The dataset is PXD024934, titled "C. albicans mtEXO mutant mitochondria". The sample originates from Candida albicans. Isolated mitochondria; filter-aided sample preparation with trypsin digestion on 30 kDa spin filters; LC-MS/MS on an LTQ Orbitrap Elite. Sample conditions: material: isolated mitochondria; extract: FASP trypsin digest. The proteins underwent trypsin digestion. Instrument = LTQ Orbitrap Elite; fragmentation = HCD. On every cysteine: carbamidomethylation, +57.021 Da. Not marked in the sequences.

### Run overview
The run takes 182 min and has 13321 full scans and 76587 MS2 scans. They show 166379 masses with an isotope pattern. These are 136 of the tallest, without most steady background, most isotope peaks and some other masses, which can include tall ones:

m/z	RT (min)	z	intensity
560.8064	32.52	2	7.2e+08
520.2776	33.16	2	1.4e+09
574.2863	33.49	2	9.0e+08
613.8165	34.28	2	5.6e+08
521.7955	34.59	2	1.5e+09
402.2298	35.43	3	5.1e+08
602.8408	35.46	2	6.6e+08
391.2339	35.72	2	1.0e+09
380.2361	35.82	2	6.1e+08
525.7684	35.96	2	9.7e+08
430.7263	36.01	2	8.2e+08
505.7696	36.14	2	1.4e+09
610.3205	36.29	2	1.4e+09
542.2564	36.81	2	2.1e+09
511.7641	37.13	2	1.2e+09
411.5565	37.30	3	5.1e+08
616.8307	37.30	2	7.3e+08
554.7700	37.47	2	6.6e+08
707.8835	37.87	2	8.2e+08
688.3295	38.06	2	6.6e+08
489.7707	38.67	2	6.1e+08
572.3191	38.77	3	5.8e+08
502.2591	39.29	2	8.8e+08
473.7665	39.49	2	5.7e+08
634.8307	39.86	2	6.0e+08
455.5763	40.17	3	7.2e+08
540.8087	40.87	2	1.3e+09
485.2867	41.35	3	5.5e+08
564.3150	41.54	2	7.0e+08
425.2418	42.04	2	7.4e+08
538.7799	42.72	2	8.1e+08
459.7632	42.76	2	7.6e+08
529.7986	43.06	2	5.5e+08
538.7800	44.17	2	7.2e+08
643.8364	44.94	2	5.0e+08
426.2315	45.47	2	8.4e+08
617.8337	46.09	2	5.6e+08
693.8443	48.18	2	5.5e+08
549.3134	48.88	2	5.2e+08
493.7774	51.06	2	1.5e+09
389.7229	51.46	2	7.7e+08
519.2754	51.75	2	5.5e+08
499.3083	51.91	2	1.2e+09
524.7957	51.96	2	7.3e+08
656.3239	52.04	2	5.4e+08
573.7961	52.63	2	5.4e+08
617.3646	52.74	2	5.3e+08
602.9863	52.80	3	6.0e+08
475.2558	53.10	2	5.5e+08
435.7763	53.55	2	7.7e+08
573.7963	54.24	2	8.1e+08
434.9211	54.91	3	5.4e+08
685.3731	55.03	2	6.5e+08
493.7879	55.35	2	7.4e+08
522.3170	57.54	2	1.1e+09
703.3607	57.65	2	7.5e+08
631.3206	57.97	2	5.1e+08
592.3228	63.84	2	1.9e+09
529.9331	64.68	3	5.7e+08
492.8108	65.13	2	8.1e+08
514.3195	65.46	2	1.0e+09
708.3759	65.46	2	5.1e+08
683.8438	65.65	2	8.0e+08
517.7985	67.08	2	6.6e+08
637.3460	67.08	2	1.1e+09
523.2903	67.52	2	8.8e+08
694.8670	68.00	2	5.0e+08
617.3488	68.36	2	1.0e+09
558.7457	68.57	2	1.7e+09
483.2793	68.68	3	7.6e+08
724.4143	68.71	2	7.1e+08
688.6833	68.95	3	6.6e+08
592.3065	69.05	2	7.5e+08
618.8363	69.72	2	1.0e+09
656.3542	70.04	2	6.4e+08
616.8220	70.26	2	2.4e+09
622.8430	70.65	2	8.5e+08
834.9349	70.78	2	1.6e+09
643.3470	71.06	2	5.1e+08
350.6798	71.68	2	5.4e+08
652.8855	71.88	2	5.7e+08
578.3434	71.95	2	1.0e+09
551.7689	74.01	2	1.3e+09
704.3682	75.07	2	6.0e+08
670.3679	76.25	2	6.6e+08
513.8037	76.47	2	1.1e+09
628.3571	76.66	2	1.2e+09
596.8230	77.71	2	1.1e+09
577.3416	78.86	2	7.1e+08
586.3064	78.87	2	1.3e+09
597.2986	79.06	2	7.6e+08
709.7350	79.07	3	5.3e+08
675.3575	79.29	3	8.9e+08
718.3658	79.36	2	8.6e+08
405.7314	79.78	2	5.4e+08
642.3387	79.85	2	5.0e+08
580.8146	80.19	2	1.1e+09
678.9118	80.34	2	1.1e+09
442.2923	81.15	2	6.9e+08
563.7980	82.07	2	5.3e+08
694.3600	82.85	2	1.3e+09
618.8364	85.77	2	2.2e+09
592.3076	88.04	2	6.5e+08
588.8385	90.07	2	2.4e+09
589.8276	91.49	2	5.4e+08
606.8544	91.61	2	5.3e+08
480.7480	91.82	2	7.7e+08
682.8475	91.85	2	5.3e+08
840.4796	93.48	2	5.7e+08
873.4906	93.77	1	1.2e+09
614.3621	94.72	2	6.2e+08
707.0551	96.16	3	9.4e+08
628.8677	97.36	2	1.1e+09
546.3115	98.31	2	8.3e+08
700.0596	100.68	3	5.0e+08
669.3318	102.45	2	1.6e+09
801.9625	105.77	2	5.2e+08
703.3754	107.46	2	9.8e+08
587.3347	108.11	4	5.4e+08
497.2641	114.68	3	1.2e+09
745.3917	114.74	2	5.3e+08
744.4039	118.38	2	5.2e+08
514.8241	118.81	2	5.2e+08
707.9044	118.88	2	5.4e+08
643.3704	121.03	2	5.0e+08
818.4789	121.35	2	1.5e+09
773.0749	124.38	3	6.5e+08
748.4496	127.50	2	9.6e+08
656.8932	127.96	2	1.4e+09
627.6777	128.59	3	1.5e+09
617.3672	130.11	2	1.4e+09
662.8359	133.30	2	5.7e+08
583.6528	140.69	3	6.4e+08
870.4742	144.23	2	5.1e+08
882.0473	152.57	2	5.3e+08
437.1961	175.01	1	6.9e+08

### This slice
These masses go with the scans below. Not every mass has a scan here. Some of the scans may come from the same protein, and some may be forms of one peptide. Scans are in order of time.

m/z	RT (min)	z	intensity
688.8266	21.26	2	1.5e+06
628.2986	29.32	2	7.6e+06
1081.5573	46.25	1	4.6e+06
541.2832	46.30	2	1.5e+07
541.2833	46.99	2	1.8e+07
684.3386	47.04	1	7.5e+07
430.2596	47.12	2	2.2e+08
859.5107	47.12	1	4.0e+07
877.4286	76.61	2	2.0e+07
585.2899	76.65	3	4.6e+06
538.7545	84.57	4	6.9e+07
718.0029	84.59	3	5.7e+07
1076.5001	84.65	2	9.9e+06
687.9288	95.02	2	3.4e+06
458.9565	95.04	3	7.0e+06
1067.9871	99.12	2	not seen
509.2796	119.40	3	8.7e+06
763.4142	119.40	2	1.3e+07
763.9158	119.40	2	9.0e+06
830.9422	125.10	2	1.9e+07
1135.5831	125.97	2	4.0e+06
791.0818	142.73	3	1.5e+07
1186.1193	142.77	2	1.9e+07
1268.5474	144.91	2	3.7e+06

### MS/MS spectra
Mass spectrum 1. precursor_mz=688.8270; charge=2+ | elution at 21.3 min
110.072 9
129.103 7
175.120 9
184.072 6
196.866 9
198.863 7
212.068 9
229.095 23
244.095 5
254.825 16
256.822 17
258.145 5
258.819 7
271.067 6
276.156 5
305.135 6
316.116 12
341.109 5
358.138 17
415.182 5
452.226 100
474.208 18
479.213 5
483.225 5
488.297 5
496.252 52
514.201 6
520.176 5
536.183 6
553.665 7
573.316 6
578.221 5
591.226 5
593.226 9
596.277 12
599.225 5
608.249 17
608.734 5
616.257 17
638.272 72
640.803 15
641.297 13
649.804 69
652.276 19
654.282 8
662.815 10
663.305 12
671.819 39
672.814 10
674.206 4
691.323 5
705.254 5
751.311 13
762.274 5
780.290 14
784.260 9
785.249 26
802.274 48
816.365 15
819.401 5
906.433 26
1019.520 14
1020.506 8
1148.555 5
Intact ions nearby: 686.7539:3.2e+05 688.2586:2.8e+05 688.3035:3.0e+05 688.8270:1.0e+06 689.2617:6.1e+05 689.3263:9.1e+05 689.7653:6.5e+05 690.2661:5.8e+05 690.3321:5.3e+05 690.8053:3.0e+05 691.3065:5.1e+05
Best match: NNELSESDANKR
Chance of being right: 90%
Close rivals: n/a
From: Dephospho-CoA kinase (CAALFM_C505130CA, Q5AK15)
Identified fragments:
y1	175.12
b2-NH3	212.07
b2	229.10
b3-NH3	341.11
b3	358.14
y4	488.30
y7	819.40
y8	906.43
y9	1019.52
y10	1148.56

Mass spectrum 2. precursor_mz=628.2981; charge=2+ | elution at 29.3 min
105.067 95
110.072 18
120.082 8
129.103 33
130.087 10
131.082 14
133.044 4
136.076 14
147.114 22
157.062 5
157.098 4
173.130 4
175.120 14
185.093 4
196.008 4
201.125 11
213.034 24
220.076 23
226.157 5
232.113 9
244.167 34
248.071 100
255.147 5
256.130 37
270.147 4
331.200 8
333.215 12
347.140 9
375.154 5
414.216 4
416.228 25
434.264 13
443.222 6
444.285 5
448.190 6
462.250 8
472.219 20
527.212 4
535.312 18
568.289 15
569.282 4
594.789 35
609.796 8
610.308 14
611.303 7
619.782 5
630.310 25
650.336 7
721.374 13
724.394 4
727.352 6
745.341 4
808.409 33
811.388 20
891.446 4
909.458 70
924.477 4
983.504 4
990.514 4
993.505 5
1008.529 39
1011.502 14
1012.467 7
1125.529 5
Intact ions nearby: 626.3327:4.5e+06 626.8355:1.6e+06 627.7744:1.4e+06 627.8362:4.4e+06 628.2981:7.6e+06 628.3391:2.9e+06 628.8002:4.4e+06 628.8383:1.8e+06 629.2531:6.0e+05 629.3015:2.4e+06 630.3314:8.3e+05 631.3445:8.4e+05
Best match: SCVTSADTTSVK
Chance of being right: 99%
Close rivals: n/a
From: NADH dehydrogenase [ubiquinone] iron-sulfur protein 5 (CAALFM_C303340CA, A0A1D8PJR3)
Identified fragments:
y1-H2O	129.10
y1-NH3	130.09
imm C(cam)	133.04
y1	147.11
a2	220.08
b2	248.07
y3	333.22
b3	347.14
TSAD internal	375.15
y4	434.26
b4	448.19
y5	535.31
prec-NH3²⁺	619.78
y6	650.34
y7	721.37
y8	808.41
y9-H2O	891.45
y9	909.46
y10-H2O	990.51
y10	1008.53

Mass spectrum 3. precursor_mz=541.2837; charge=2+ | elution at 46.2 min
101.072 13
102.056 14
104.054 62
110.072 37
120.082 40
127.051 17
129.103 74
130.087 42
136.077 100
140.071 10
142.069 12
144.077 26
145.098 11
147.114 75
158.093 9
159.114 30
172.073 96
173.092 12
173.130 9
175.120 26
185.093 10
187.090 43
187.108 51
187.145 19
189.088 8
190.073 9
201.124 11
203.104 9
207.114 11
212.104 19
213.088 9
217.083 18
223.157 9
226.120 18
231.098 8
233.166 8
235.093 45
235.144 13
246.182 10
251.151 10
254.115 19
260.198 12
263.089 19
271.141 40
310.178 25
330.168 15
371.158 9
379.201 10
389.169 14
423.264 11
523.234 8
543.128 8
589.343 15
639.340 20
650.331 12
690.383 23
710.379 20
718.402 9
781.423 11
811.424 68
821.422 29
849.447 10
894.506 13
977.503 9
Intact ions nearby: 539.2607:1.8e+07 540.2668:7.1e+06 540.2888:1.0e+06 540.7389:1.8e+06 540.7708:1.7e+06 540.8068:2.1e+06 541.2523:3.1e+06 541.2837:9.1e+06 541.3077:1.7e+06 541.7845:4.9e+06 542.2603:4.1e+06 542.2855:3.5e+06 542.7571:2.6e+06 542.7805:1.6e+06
Best match: NGVTASELYK
Chance of being right: 99%
Close rivals: n/a
From: NADH dehydrogenase [ubiquinone] iron-sulfur protein 5 (CAALFM_C303340CA, A0A1D8PJR3)
Identified fragments:
imm E	102.06
y1-H2O	129.10
y1-NH3	130.09
imm Y	136.08
a2	144.08
y1	147.11
b2	172.07
b3-NH3	254.12
b3	271.14
y2	310.18
SEL internal	330.17
TASE internal	389.17
y3	423.26
y5	639.34
y6	710.38
y7	811.42

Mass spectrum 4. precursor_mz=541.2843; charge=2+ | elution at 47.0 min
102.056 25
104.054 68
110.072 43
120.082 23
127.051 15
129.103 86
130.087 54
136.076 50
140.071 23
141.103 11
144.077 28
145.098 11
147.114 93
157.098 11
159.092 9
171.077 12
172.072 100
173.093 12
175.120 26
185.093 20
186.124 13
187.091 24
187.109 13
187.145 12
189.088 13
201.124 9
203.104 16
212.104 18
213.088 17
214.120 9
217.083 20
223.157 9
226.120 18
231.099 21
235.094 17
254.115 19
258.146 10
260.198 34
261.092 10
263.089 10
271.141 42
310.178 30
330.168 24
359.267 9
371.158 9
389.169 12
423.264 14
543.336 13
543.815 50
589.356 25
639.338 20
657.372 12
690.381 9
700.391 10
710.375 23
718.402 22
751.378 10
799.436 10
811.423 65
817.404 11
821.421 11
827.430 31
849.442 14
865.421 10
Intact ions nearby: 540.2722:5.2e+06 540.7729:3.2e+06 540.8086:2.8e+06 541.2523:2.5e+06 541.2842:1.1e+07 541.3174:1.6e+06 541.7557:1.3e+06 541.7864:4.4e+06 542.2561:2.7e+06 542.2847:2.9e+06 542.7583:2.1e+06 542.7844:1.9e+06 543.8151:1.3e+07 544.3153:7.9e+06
The same precursor as scan 3. The peaks in common include scan 3's b2, b3, y1, y2, y3, y5, y6 and y7.
Best match: NGVTASELYK
Chance of being right: 99%
Close rivals: n/a
From: NADH dehydrogenase [ubiquinone] iron-sulfur protein 5 (CAALFM_C303340CA, A0A1D8PJR3)
Identified fragments:
imm E	102.06
y1-H2O	129.10
y1-NH3	130.09
imm Y	136.08
a2	144.08
y1	147.11
b2	172.07
b3-NH3	254.12
GVT internal	258.15
b3	271.14
y2	310.18
SEL internal	330.17
TASE internal	389.17
y3	423.26
y5	639.34
y6	710.38
y7	811.42
Further peaks fit a co-eluting peptide: ETMETEVIK, charge 2, m/z 540.27; its peaks: b2 231.10, y2 260.20, y3 359.27, y5 589.36, y6 718.40, y7 849.44

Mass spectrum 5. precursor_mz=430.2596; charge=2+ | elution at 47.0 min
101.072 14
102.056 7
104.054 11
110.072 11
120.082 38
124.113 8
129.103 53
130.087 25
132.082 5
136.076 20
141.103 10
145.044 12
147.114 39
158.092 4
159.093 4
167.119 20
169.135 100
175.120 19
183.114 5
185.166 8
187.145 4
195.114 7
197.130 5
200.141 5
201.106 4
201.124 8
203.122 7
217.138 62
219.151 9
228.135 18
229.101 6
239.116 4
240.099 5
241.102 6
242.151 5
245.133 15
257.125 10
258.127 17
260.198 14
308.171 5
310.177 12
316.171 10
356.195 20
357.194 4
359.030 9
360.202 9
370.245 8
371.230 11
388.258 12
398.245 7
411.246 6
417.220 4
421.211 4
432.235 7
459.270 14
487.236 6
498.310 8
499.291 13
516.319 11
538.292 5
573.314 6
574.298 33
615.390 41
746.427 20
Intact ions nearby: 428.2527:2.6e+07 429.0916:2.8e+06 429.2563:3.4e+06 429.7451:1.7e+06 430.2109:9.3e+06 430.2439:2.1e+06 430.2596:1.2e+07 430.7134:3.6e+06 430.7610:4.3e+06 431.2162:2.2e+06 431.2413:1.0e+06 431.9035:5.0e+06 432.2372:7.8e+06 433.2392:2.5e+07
Best match: LMVQQLK
Chance of being right: 99%
Close rivals: n/a
From: NADH dehydrogenase [ubiquinone] iron-sulfur protein 5 (CAALFM_C303340CA, A0A1D8PJR3)
Identified fragments:
imm Q	101.07
imm M	104.05
y1-H2O	129.10
y1-NH3	130.09
y1	147.11
a2	217.14
b2	245.13
y2	260.20
VQQ internal	356.20
y3-H2O	370.25
y3-NH3	371.23
y3	388.26
MVQQ internal	487.24
y4-H2O	498.31
y4-NH3	499.29
y4	516.32
y5	615.39
y6	746.43

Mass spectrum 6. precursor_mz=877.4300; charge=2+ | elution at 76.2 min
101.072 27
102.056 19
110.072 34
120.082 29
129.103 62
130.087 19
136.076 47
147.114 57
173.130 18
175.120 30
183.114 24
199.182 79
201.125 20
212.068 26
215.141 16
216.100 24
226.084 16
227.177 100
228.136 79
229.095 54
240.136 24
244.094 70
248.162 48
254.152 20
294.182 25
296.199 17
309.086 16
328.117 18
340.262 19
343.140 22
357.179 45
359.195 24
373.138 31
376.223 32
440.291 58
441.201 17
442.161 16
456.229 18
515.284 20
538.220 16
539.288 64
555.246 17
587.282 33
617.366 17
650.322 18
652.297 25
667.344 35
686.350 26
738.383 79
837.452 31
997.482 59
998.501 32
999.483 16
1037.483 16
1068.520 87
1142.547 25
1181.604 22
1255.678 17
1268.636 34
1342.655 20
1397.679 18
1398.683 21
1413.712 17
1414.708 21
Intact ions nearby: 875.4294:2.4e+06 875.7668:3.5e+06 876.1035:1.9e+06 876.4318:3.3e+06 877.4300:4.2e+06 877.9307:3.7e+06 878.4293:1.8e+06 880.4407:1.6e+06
Best match: INEESLACVAQYQTK
Chance of being right: 99%
Close rivals: n/a
From: COX assembly mitochondrial protein (CAALFM_C201720CA, Q5ALU3)
Identified fragments:
imm Q	101.07
imm E	102.06
y1-H2O	129.10
y1-NH3	130.09
imm Y	136.08
y1	147.11
b2	228.14
y2	248.16
b3	357.18
y3-NH3	359.20
NEE internal	373.14
y3	376.22
y4	539.29
b5-H2O	555.25
y5-NH3	650.32
y5	667.34
y6	738.38
y7	837.45
y8	997.48
y9	1068.52
y10	1181.60
y11	1268.64
y12	1397.68
y12 M+1	1398.68

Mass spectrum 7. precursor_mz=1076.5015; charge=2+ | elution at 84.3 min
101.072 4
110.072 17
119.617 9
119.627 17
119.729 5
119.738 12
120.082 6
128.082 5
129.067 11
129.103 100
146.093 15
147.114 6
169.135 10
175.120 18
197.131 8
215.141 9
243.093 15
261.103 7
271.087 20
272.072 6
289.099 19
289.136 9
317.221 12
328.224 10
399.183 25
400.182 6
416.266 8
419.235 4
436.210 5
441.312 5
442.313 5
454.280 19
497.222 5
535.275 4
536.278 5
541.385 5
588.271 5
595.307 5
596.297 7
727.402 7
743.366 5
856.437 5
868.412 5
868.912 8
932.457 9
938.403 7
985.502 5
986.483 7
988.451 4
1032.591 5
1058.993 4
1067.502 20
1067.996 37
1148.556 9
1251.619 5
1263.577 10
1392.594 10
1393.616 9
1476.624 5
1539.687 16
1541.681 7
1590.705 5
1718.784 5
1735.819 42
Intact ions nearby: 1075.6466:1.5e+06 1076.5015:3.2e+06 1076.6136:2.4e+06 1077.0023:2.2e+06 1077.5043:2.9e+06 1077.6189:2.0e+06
Best match: QCKPVFEDYEECLHGLK
Chance of being right: 99%
Close rivals: n/a
From: NADH dehydrogenase [ubiquinone] iron-sulfur protein 5 (CAALFM_C303340CA, A0A1D8PJR3)
Identified fragments:
a1	101.07
imm H	110.07
imm F	120.08
y1-H2O	129.10
y1	147.11
PV-CO internal	169.14
PV internal	197.13
a2	261.10
b2-H2O	271.09
b2-NH3	272.07
b2	289.10
CK internal	289.14
y3	317.22
b3-H2O	399.18
y4	454.28
b4-NH3	497.22
PVFED internal	588.27
b5-H2O	595.31
b5-NH3	596.30
y6	727.40
b6-NH3	743.37
y7	856.44
y14²⁺	868.41
y14²⁺ M+1	868.91
y15²⁺	932.46
b15-NH3²⁺	938.40
prec-H2O²⁺	1067.50
prec-NH3²⁺	1068.00
y9	1148.56
y10	1263.58
y12	1539.69
y14-NH3	1718.78
y14	1735.82

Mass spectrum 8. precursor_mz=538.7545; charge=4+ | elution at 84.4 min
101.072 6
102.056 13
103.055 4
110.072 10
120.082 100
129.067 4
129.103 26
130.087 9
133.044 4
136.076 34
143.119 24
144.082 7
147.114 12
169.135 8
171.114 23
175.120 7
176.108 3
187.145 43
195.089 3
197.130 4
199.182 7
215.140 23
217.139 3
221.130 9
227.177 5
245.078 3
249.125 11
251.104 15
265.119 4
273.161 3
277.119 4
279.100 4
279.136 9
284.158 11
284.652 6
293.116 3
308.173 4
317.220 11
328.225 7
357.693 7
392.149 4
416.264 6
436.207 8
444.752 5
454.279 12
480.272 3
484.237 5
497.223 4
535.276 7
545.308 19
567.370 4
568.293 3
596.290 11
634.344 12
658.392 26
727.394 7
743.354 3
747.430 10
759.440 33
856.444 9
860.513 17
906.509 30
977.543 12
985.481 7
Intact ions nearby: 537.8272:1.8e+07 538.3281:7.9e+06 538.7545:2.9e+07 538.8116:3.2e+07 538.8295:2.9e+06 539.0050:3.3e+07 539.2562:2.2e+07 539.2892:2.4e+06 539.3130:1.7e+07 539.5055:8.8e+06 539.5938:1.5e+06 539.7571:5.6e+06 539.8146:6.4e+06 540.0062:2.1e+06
The same neutral mass as scan 7, at another charge and at about the same time. Shared peaks include scan 7's y1, y3, y4, y6 and y7.
Best match: QCKPVFEDYEECLHGLK
Chance of being right: 90%
Close rivals: n/a
From: NADH dehydrogenase [ubiquinone] iron-sulfur protein 5 (CAALFM_C303340CA, A0A1D8PJR3)
Identified fragments:
a1	101.07
imm E	102.06
imm H	110.07
imm F	120.08
y1-H2O	129.10
y1-NH3	130.09
imm C(cam)	133.04
imm Y	136.08
y1	147.11
LHG internal	308.17
y3	317.22
FED internal	392.15
b7-H2O²⁺	436.21
y4	454.28
y8-H2O²⁺	484.24
b4-NH3	497.22
b5-NH3	596.29
y6	727.39
b6-NH3	743.35
y7	856.44
y8	985.48
Further peaks fit a co-eluting peptide: VAFTIEQIR, charge 2, m/z 538.81; its peaks: b2 171.11, y1 175.12, y3 416.26, y4 545.31, y5 658.39, y6 759.44, y7 906.51, y8 977.54

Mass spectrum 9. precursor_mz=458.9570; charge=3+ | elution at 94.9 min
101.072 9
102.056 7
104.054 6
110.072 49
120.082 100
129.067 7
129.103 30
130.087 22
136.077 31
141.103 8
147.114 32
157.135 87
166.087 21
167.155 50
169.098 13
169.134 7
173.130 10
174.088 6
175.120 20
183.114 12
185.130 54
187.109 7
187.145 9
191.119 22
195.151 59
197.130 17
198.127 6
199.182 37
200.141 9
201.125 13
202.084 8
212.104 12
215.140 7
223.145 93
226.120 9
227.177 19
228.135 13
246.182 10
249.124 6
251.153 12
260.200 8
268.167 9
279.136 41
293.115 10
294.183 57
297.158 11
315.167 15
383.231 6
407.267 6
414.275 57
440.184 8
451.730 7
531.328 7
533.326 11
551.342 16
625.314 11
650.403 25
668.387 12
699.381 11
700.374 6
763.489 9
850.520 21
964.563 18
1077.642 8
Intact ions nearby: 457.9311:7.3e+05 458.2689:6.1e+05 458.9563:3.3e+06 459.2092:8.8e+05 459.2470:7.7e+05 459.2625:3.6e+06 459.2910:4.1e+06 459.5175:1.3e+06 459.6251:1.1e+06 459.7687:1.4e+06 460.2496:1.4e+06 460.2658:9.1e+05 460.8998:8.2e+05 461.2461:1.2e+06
Best match: LAILNSIVHPAVK
Chance of being right: 99%
Close rivals: n/a
From: Dephospho-CoA kinase (CAALFM_C505130CA, Q5AK15)
Identified fragments:
imm H	110.07
y1-H2O	129.10
y1-NH3	130.09
y1	147.11
a2	157.14
b2	185.13
y2	246.18
PAV internal	268.17
LNS-H2O internal	297.16
LNS internal	315.17
y4	414.28
y6	650.40
y7	763.49
y8	850.52
y9	964.56
y10	1077.64

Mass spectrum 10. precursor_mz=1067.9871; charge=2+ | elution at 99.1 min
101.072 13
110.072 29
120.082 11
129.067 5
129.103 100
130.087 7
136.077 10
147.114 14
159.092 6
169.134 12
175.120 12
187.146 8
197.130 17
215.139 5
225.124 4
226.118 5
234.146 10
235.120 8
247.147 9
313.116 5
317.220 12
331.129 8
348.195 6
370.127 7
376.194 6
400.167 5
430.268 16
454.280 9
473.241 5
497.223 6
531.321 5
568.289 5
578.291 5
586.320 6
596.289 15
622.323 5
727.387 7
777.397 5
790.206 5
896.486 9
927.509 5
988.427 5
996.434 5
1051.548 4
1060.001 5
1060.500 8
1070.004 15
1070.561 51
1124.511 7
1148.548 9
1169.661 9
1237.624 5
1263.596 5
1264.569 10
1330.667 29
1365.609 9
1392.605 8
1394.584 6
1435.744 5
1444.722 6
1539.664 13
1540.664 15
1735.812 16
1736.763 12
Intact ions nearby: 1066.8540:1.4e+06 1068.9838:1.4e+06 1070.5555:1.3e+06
Compared with scan 7, this peptide measures about 17.03 Da lighter. The peaks in common include scan 7's y1, y3, y4, y9 and y14.
Best match: (-17.03)-QCKPVFEDYEECLHGLK
Chance of being right: 99%
Close rivals: n/a
From: NADH dehydrogenase [ubiquinone] iron-sulfur protein 5 (CAALFM_C303340CA, A0A1D8PJR3)
Identified fragments:
imm Q	101.07
imm H	110.07
imm F	120.08
y1-H2O	129.10
y1-NH3	130.09
imm Y	136.08
y1	147.11
y3	317.22
b3	400.17
y4	454.28
PVFE internal	473.24
b4	497.22
b5	596.29
y9	1148.55
y11	1392.61
y14	1735.81

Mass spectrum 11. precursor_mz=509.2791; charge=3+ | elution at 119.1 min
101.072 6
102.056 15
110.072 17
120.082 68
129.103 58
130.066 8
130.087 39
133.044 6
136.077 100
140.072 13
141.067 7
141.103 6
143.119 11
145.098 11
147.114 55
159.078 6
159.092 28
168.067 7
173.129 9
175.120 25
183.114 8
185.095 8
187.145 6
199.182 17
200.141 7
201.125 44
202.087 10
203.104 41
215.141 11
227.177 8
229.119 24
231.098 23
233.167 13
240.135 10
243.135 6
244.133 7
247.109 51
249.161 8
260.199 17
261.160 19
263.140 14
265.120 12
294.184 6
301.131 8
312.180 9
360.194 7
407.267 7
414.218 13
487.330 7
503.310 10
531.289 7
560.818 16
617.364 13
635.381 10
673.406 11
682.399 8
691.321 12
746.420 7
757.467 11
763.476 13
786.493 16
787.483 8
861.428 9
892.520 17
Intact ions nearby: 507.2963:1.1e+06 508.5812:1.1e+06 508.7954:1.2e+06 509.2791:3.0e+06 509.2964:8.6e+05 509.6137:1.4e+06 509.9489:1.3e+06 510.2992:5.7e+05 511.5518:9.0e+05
Best match: EYLDIEKDLFIK
Chance of being right: 99%
Close rivals: n/a
From: COX assembly mitochondrial protein (CAALFM_C201720CA, Q5ALU3)
Identified fragments:
a1	102.06
imm F	120.08
y1-H2O	129.10
y1-NH3	130.09
imm Y	136.08
y1	147.11
y2	260.20
a2	265.12
y3	407.27
y8²⁺	503.31
y9²⁺	560.82
y10²⁺	617.36
y5	635.38
y6	763.48
y7	892.52

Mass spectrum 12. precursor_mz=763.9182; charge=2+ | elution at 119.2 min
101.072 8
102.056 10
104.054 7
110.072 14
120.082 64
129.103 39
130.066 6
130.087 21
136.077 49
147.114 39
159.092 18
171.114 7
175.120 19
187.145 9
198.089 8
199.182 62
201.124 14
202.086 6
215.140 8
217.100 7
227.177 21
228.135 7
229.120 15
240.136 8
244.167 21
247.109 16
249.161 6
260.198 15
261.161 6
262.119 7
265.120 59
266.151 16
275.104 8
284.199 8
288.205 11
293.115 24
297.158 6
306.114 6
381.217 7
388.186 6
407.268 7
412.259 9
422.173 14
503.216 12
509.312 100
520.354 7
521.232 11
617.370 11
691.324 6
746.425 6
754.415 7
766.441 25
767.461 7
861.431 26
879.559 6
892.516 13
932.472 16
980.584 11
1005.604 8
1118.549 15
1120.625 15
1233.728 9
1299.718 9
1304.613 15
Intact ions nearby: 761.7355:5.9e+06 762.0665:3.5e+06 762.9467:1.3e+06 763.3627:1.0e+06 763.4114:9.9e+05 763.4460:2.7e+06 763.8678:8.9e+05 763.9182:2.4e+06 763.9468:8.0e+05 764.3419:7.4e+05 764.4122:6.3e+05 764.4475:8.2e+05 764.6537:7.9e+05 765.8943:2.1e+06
Best match: EYLDIEKDLFIK via the M+1 peak
Chance of being right: 99%
Close rivals: n/a
From: COX assembly mitochondrial protein (CAALFM_C201720CA, Q5ALU3)
Identified fragments:
a1	102.06
imm F	120.08
y1-H2O	129.10
y1-NH3	130.09
imm Y	136.08
y1	147.11
y2	260.20
a2	265.12
b2-H2O	275.10
b2	293.12
b3-H2O	388.19
y3	407.27
b4-H2O	503.22
y4	520.35
b4	521.23
y10²⁺	617.37
prec-H2O²⁺	754.42
y7	892.52
y8	1005.60
y9	1120.63
y10	1233.73

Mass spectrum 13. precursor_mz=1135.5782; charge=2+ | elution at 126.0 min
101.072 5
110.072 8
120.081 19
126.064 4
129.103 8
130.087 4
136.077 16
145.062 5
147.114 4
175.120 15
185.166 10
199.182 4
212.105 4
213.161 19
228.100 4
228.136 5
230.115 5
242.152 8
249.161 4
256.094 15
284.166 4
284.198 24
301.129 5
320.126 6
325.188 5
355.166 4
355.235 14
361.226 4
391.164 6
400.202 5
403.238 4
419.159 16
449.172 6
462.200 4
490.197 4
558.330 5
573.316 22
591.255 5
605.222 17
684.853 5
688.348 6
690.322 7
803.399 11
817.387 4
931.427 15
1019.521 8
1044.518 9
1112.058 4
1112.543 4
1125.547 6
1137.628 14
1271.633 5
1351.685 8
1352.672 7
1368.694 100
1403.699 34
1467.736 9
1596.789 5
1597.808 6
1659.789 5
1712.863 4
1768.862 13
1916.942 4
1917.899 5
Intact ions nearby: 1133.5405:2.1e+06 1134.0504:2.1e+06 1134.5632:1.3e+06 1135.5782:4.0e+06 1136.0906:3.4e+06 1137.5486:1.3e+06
Best match: IVAAFGDEVPNLINEDGNLNR
Chance of being right: 99%
Close rivals: n/a
From: Dephospho-CoA kinase (CAALFM_C505130CA, Q5AK15)
Identified fragments:
imm F	120.08
y1	175.12
a2	185.17
PN internal	212.11
b2	213.16
NL internal	228.14
VAA internal	242.15
b3	284.20
FGD internal	320.13
PNL internal	325.19
b4	355.24
AFGD internal	391.16
FGDE internal	449.17
y5	573.32
y12²⁺	684.85
y6	688.35
b8	803.40
y7	817.39
y8	931.43
y9	1044.52
y11	1271.63
y12-NH3	1351.69
y12	1368.69
y14	1596.79
y16	1768.86

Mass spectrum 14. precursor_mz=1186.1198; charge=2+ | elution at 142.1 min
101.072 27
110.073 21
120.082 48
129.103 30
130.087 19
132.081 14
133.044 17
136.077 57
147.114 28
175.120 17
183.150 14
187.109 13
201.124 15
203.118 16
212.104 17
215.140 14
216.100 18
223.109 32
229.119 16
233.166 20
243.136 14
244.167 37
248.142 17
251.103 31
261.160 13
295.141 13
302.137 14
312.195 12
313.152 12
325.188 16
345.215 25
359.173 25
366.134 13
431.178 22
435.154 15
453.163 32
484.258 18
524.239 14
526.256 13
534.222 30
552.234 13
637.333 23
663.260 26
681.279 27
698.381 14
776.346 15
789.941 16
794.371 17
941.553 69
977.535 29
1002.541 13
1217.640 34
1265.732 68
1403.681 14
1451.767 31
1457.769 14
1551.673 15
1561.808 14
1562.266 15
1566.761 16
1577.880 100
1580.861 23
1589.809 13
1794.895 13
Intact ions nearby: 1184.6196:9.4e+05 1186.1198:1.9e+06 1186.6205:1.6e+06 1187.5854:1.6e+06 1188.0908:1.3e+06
Best match: SYSDVELPTNPNLPSWIITPK
Chance of being right: 98%
Close rivals: n/a
From: COX assembly mitochondrial protein (CAALFM_C201720CA, Q5ALU3)
Identified fragments:
y1-H2O	129.10
y1-NH3	130.09
imm Y	136.08
y1	147.11
VE-CO internal	201.12
NP internal	212.10
IT internal	215.14
TN internal	216.10
a2	223.11
VE internal	229.12
EL internal	243.14
y2	244.17
b2	251.10
PTN-H2O internal	295.14
SDV internal	302.14
LPT internal	312.20
PTN internal	313.15
PNL internal	325.19
y3	345.22
YSD internal	366.13
SDVE internal	431.18
b4-H2O	435.15
b4	453.16
LPSW internal	484.26
a5	524.24
b5-H2O	534.22
b5	552.23
PTNPNL internal	637.33
b6-H2O	663.26
b6	681.28
b7-H2O	776.35
y8	941.55
y11	1265.73
y14	1577.88

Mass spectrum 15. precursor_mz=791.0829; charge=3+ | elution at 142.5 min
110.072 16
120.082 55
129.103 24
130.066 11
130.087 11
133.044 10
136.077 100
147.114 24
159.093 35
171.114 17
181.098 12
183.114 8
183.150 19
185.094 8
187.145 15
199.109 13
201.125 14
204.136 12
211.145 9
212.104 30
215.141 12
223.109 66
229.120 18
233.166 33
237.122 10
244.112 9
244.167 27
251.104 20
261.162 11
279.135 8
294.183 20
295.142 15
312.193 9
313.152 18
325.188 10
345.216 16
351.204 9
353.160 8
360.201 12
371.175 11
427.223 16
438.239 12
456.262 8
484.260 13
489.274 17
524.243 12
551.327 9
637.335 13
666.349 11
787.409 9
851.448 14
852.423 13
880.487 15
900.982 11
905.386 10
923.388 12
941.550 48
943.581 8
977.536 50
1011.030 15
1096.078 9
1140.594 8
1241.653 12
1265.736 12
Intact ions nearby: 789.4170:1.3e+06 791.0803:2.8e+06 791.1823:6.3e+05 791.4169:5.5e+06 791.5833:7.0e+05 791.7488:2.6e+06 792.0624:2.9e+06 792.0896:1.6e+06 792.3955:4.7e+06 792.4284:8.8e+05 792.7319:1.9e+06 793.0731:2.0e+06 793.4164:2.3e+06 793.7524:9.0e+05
The same neutral mass as scan 14, at another charge and at about the same time. Recurring here: scan 14's b2, y1, y2, y3, y8 and y11.
Best match: SYSDVELPTNPNLPSWIITPK
Chance of being right: 90%
Close rivals: n/a
From: COX assembly mitochondrial protein (CAALFM_C201720CA, Q5ALU3)
Identified fragments:
y1-H2O	129.10
y1-NH3	130.09
imm Y	136.08
y1	147.11
imm W	159.09
a2	223.11
y2	244.17
b2	251.10
LPT-H2O internal	294.18
PTN-H2O internal	295.14
LPT internal	312.19
PTN internal	313.15
PNL internal	325.19
y3	345.22
PSW-H2O internal	353.16
PSW internal	371.18
LPSW internal	484.26
PTNPNL internal	637.34
y8	941.55
y11	1265.74
Further peaks fit a co-eluting peptide: FICSVDNSPITYPTLDLSFGK, charge 3, m/z 792.06; its peaks: y2 204.14, b2 261.16, y3 351.20, y4 438.24, y6 666.35, y8 880.49, y9 977.54, y10 1140.59, y11 1241.65

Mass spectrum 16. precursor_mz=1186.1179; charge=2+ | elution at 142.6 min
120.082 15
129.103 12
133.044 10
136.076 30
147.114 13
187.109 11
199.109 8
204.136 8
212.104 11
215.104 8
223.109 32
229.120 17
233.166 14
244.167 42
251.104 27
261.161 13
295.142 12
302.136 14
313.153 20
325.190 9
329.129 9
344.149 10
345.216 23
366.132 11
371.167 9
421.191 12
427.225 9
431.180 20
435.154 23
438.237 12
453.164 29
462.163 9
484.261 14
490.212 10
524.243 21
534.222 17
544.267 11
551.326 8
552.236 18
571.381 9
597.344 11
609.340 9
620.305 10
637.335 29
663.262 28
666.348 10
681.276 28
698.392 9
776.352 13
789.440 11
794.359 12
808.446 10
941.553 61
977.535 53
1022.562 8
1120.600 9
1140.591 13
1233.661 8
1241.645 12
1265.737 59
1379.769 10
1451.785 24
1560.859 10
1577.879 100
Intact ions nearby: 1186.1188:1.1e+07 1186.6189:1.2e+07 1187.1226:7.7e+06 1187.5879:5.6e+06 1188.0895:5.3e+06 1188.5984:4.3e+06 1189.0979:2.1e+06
Same precursor as scan 14. Recurring here: scan 14's b5, b6, y1, y2, y3, y8, y11 and y14.
Best match: SYSDVELPTNPNLPSWIITPK
Chance of being right: 98%
Close rivals: n/a
From: COX assembly mitochondrial protein (CAALFM_C201720CA, Q5ALU3)
Identified fragments:
y1-H2O	129.10
imm Y	136.08
y1	147.11
DV-CO internal	187.11
PT internal	199.11
NP internal	212.10
DV internal	215.10
a2	223.11
VE internal	229.12
y2	244.17
b2	251.10
PTN-H2O internal	295.14
SDV internal	302.14
PTN internal	313.15
PNL internal	325.19
DVE internal	344.15
y3	345.22
YSD internal	366.13
SDVE internal	431.18
b4-H2O	435.15
b4	453.16
LPSW internal	484.26
b5-H2O	534.22
b5	552.24
y5	571.38
PSWII internal	597.34
PTNPNL internal	637.34
b6-H2O	663.26
b6	681.28
PSWIIT internal	698.39
b7-H2O	776.35
y14²⁺	789.44
b7	794.36
y8	941.55
y11	1265.74
y12	1379.77
y14-NH3	1560.86
y14	1577.88

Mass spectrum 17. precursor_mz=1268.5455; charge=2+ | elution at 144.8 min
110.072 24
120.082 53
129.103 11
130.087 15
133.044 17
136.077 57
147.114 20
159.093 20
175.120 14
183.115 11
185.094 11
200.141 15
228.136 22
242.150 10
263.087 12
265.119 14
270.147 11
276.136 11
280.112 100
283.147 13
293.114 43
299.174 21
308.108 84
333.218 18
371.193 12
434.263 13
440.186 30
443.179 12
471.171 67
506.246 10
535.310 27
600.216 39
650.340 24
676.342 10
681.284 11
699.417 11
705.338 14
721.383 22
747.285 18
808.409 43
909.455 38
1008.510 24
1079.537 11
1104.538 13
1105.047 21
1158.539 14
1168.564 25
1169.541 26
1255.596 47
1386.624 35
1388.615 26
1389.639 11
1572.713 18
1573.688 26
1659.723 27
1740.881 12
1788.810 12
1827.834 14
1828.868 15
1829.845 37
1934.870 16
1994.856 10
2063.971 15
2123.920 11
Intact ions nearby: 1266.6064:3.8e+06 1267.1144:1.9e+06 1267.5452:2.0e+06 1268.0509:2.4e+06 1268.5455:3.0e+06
Best match: CFYEFQSWMSCVTSADTTSVK via the M+2 peak
Chance of being right: 99%
Close rivals: n/a
From: NADH dehydrogenase [ubiquinone] iron-sulfur protein 5 (CAALFM_C303340CA, A0A1D8PJR3)
Identified fragments:
imm F	120.08
y1-H2O	129.10
y1-NH3	130.09
a1	133.04
imm Y	136.08
y1	147.11
imm W	159.09
YE-CO internal	265.12
FQ internal	276.14
a2	280.11
YE internal	293.11
b2	308.11
y3	333.22
y4	434.26
FYE internal	440.19
a3	443.18
b3	471.17
y5	535.31
b4	600.22
y6	650.34
y7	721.38
b5	747.29
y8	808.41
y9	909.46
y11	1168.56
y12	1255.60
y13	1386.62
y14	1572.71
y17	1934.87

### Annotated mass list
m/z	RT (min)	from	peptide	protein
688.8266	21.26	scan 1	NNELSESDANKR	Dephospho-CoA kinase (Q5AK15)
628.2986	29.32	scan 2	SCVTSADTTSVK	NADH dehydrogenase [ubiquinone] iron-sulfur protein 5 (A0A1D8PJR3)
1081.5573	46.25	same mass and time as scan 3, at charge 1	NGVTASELYK	NADH dehydrogenase [ubiquinone] iron-sulfur protein 5 (A0A1D8PJR3)
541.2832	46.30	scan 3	NGVTASELYK	NADH dehydrogenase [ubiquinone] iron-sulfur protein 5 (A0A1D8PJR3)
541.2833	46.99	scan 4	NGVTASELYK	NADH dehydrogenase [ubiquinone] iron-sulfur protein 5 (A0A1D8PJR3)
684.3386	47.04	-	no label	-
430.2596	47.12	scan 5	LMVQQLK	NADH dehydrogenase [ubiquinone] iron-sulfur protein 5 (A0A1D8PJR3)
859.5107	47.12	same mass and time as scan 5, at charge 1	LMVQQLK	NADH dehydrogenase [ubiquinone] iron-sulfur protein 5 (A0A1D8PJR3)
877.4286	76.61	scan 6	INEESLACVAQYQTK	COX assembly mitochondrial protein (Q5ALU3)
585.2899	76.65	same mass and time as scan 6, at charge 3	INEESLACVAQYQTK	COX assembly mitochondrial protein (Q5ALU3)
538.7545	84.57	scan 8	QCKPVFEDYEECLHGLK	NADH dehydrogenase [ubiquinone] iron-sulfur protein 5 (A0A1D8PJR3)
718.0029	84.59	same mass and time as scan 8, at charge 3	QCKPVFEDYEECLHGLK	NADH dehydrogenase [ubiquinone] iron-sulfur protein 5 (A0A1D8PJR3)
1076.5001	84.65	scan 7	QCKPVFEDYEECLHGLK	NADH dehydrogenase [ubiquinone] iron-sulfur protein 5 (A0A1D8PJR3)
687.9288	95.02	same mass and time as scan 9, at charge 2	LAILNSIVHPAVK	Dephospho-CoA kinase (Q5AK15)
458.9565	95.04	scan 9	LAILNSIVHPAVK	Dephospho-CoA kinase (Q5AK15)
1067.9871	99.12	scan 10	(-17.03)-QCKPVFEDYEECLHGLK	NADH dehydrogenase [ubiquinone] iron-sulfur protein 5 (A0A1D8PJR3)
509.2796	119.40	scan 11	EYLDIEKDLFIK	COX assembly mitochondrial protein (Q5ALU3)
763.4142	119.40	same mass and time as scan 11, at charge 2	EYLDIEKDLFIK	COX assembly mitochondrial protein (Q5ALU3)
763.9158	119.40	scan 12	EYLDIEKDLFIK via the M+1 peak	COX assembly mitochondrial protein (Q5ALU3)
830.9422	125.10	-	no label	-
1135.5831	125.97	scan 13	IVAAFGDEVPNLINEDGNLNR	Dephospho-CoA kinase (Q5AK15)
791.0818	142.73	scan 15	SYSDVELPTNPNLPSWIITPK	COX assembly mitochondrial protein (Q5ALU3)
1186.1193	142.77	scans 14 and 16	SYSDVELPTNPNLPSWIITPK	COX assembly mitochondrial protein (Q5ALU3)
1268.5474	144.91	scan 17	CFYEFQSWMSCVTSADTTSVK via the M+2 peak	NADH dehydrogenase [ubiquinone] iron-sulfur protein 5 (A0A1D8PJR3)

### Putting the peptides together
- Scans 1, 9 and 13: 3 peptides of Dephospho-CoA kinase (CAALFM_C505130CA, Q5AK15). These scans cover residues 50-70, 84-96 and 151-162 of its 241 residues.
- Scans 2, 3, 4, 5, 7, 8, 10 and 17: 5 peptides of NADH dehydrogenase [ubiquinone] iron-sulfur protein 5 (CAALFM_C303340CA, A0A1D8PJR3). These scans cover residues 13-50, 57-63 and 70-79 of its 94 residues.
- Scans 6, 11, 12, 14, 15 and 16: 3 peptides of COX assembly mitochondrial protein (CAALFM_C201720CA, Q5ALU3). These scans cover residues 11-31 and 75-101 of its 131 residues.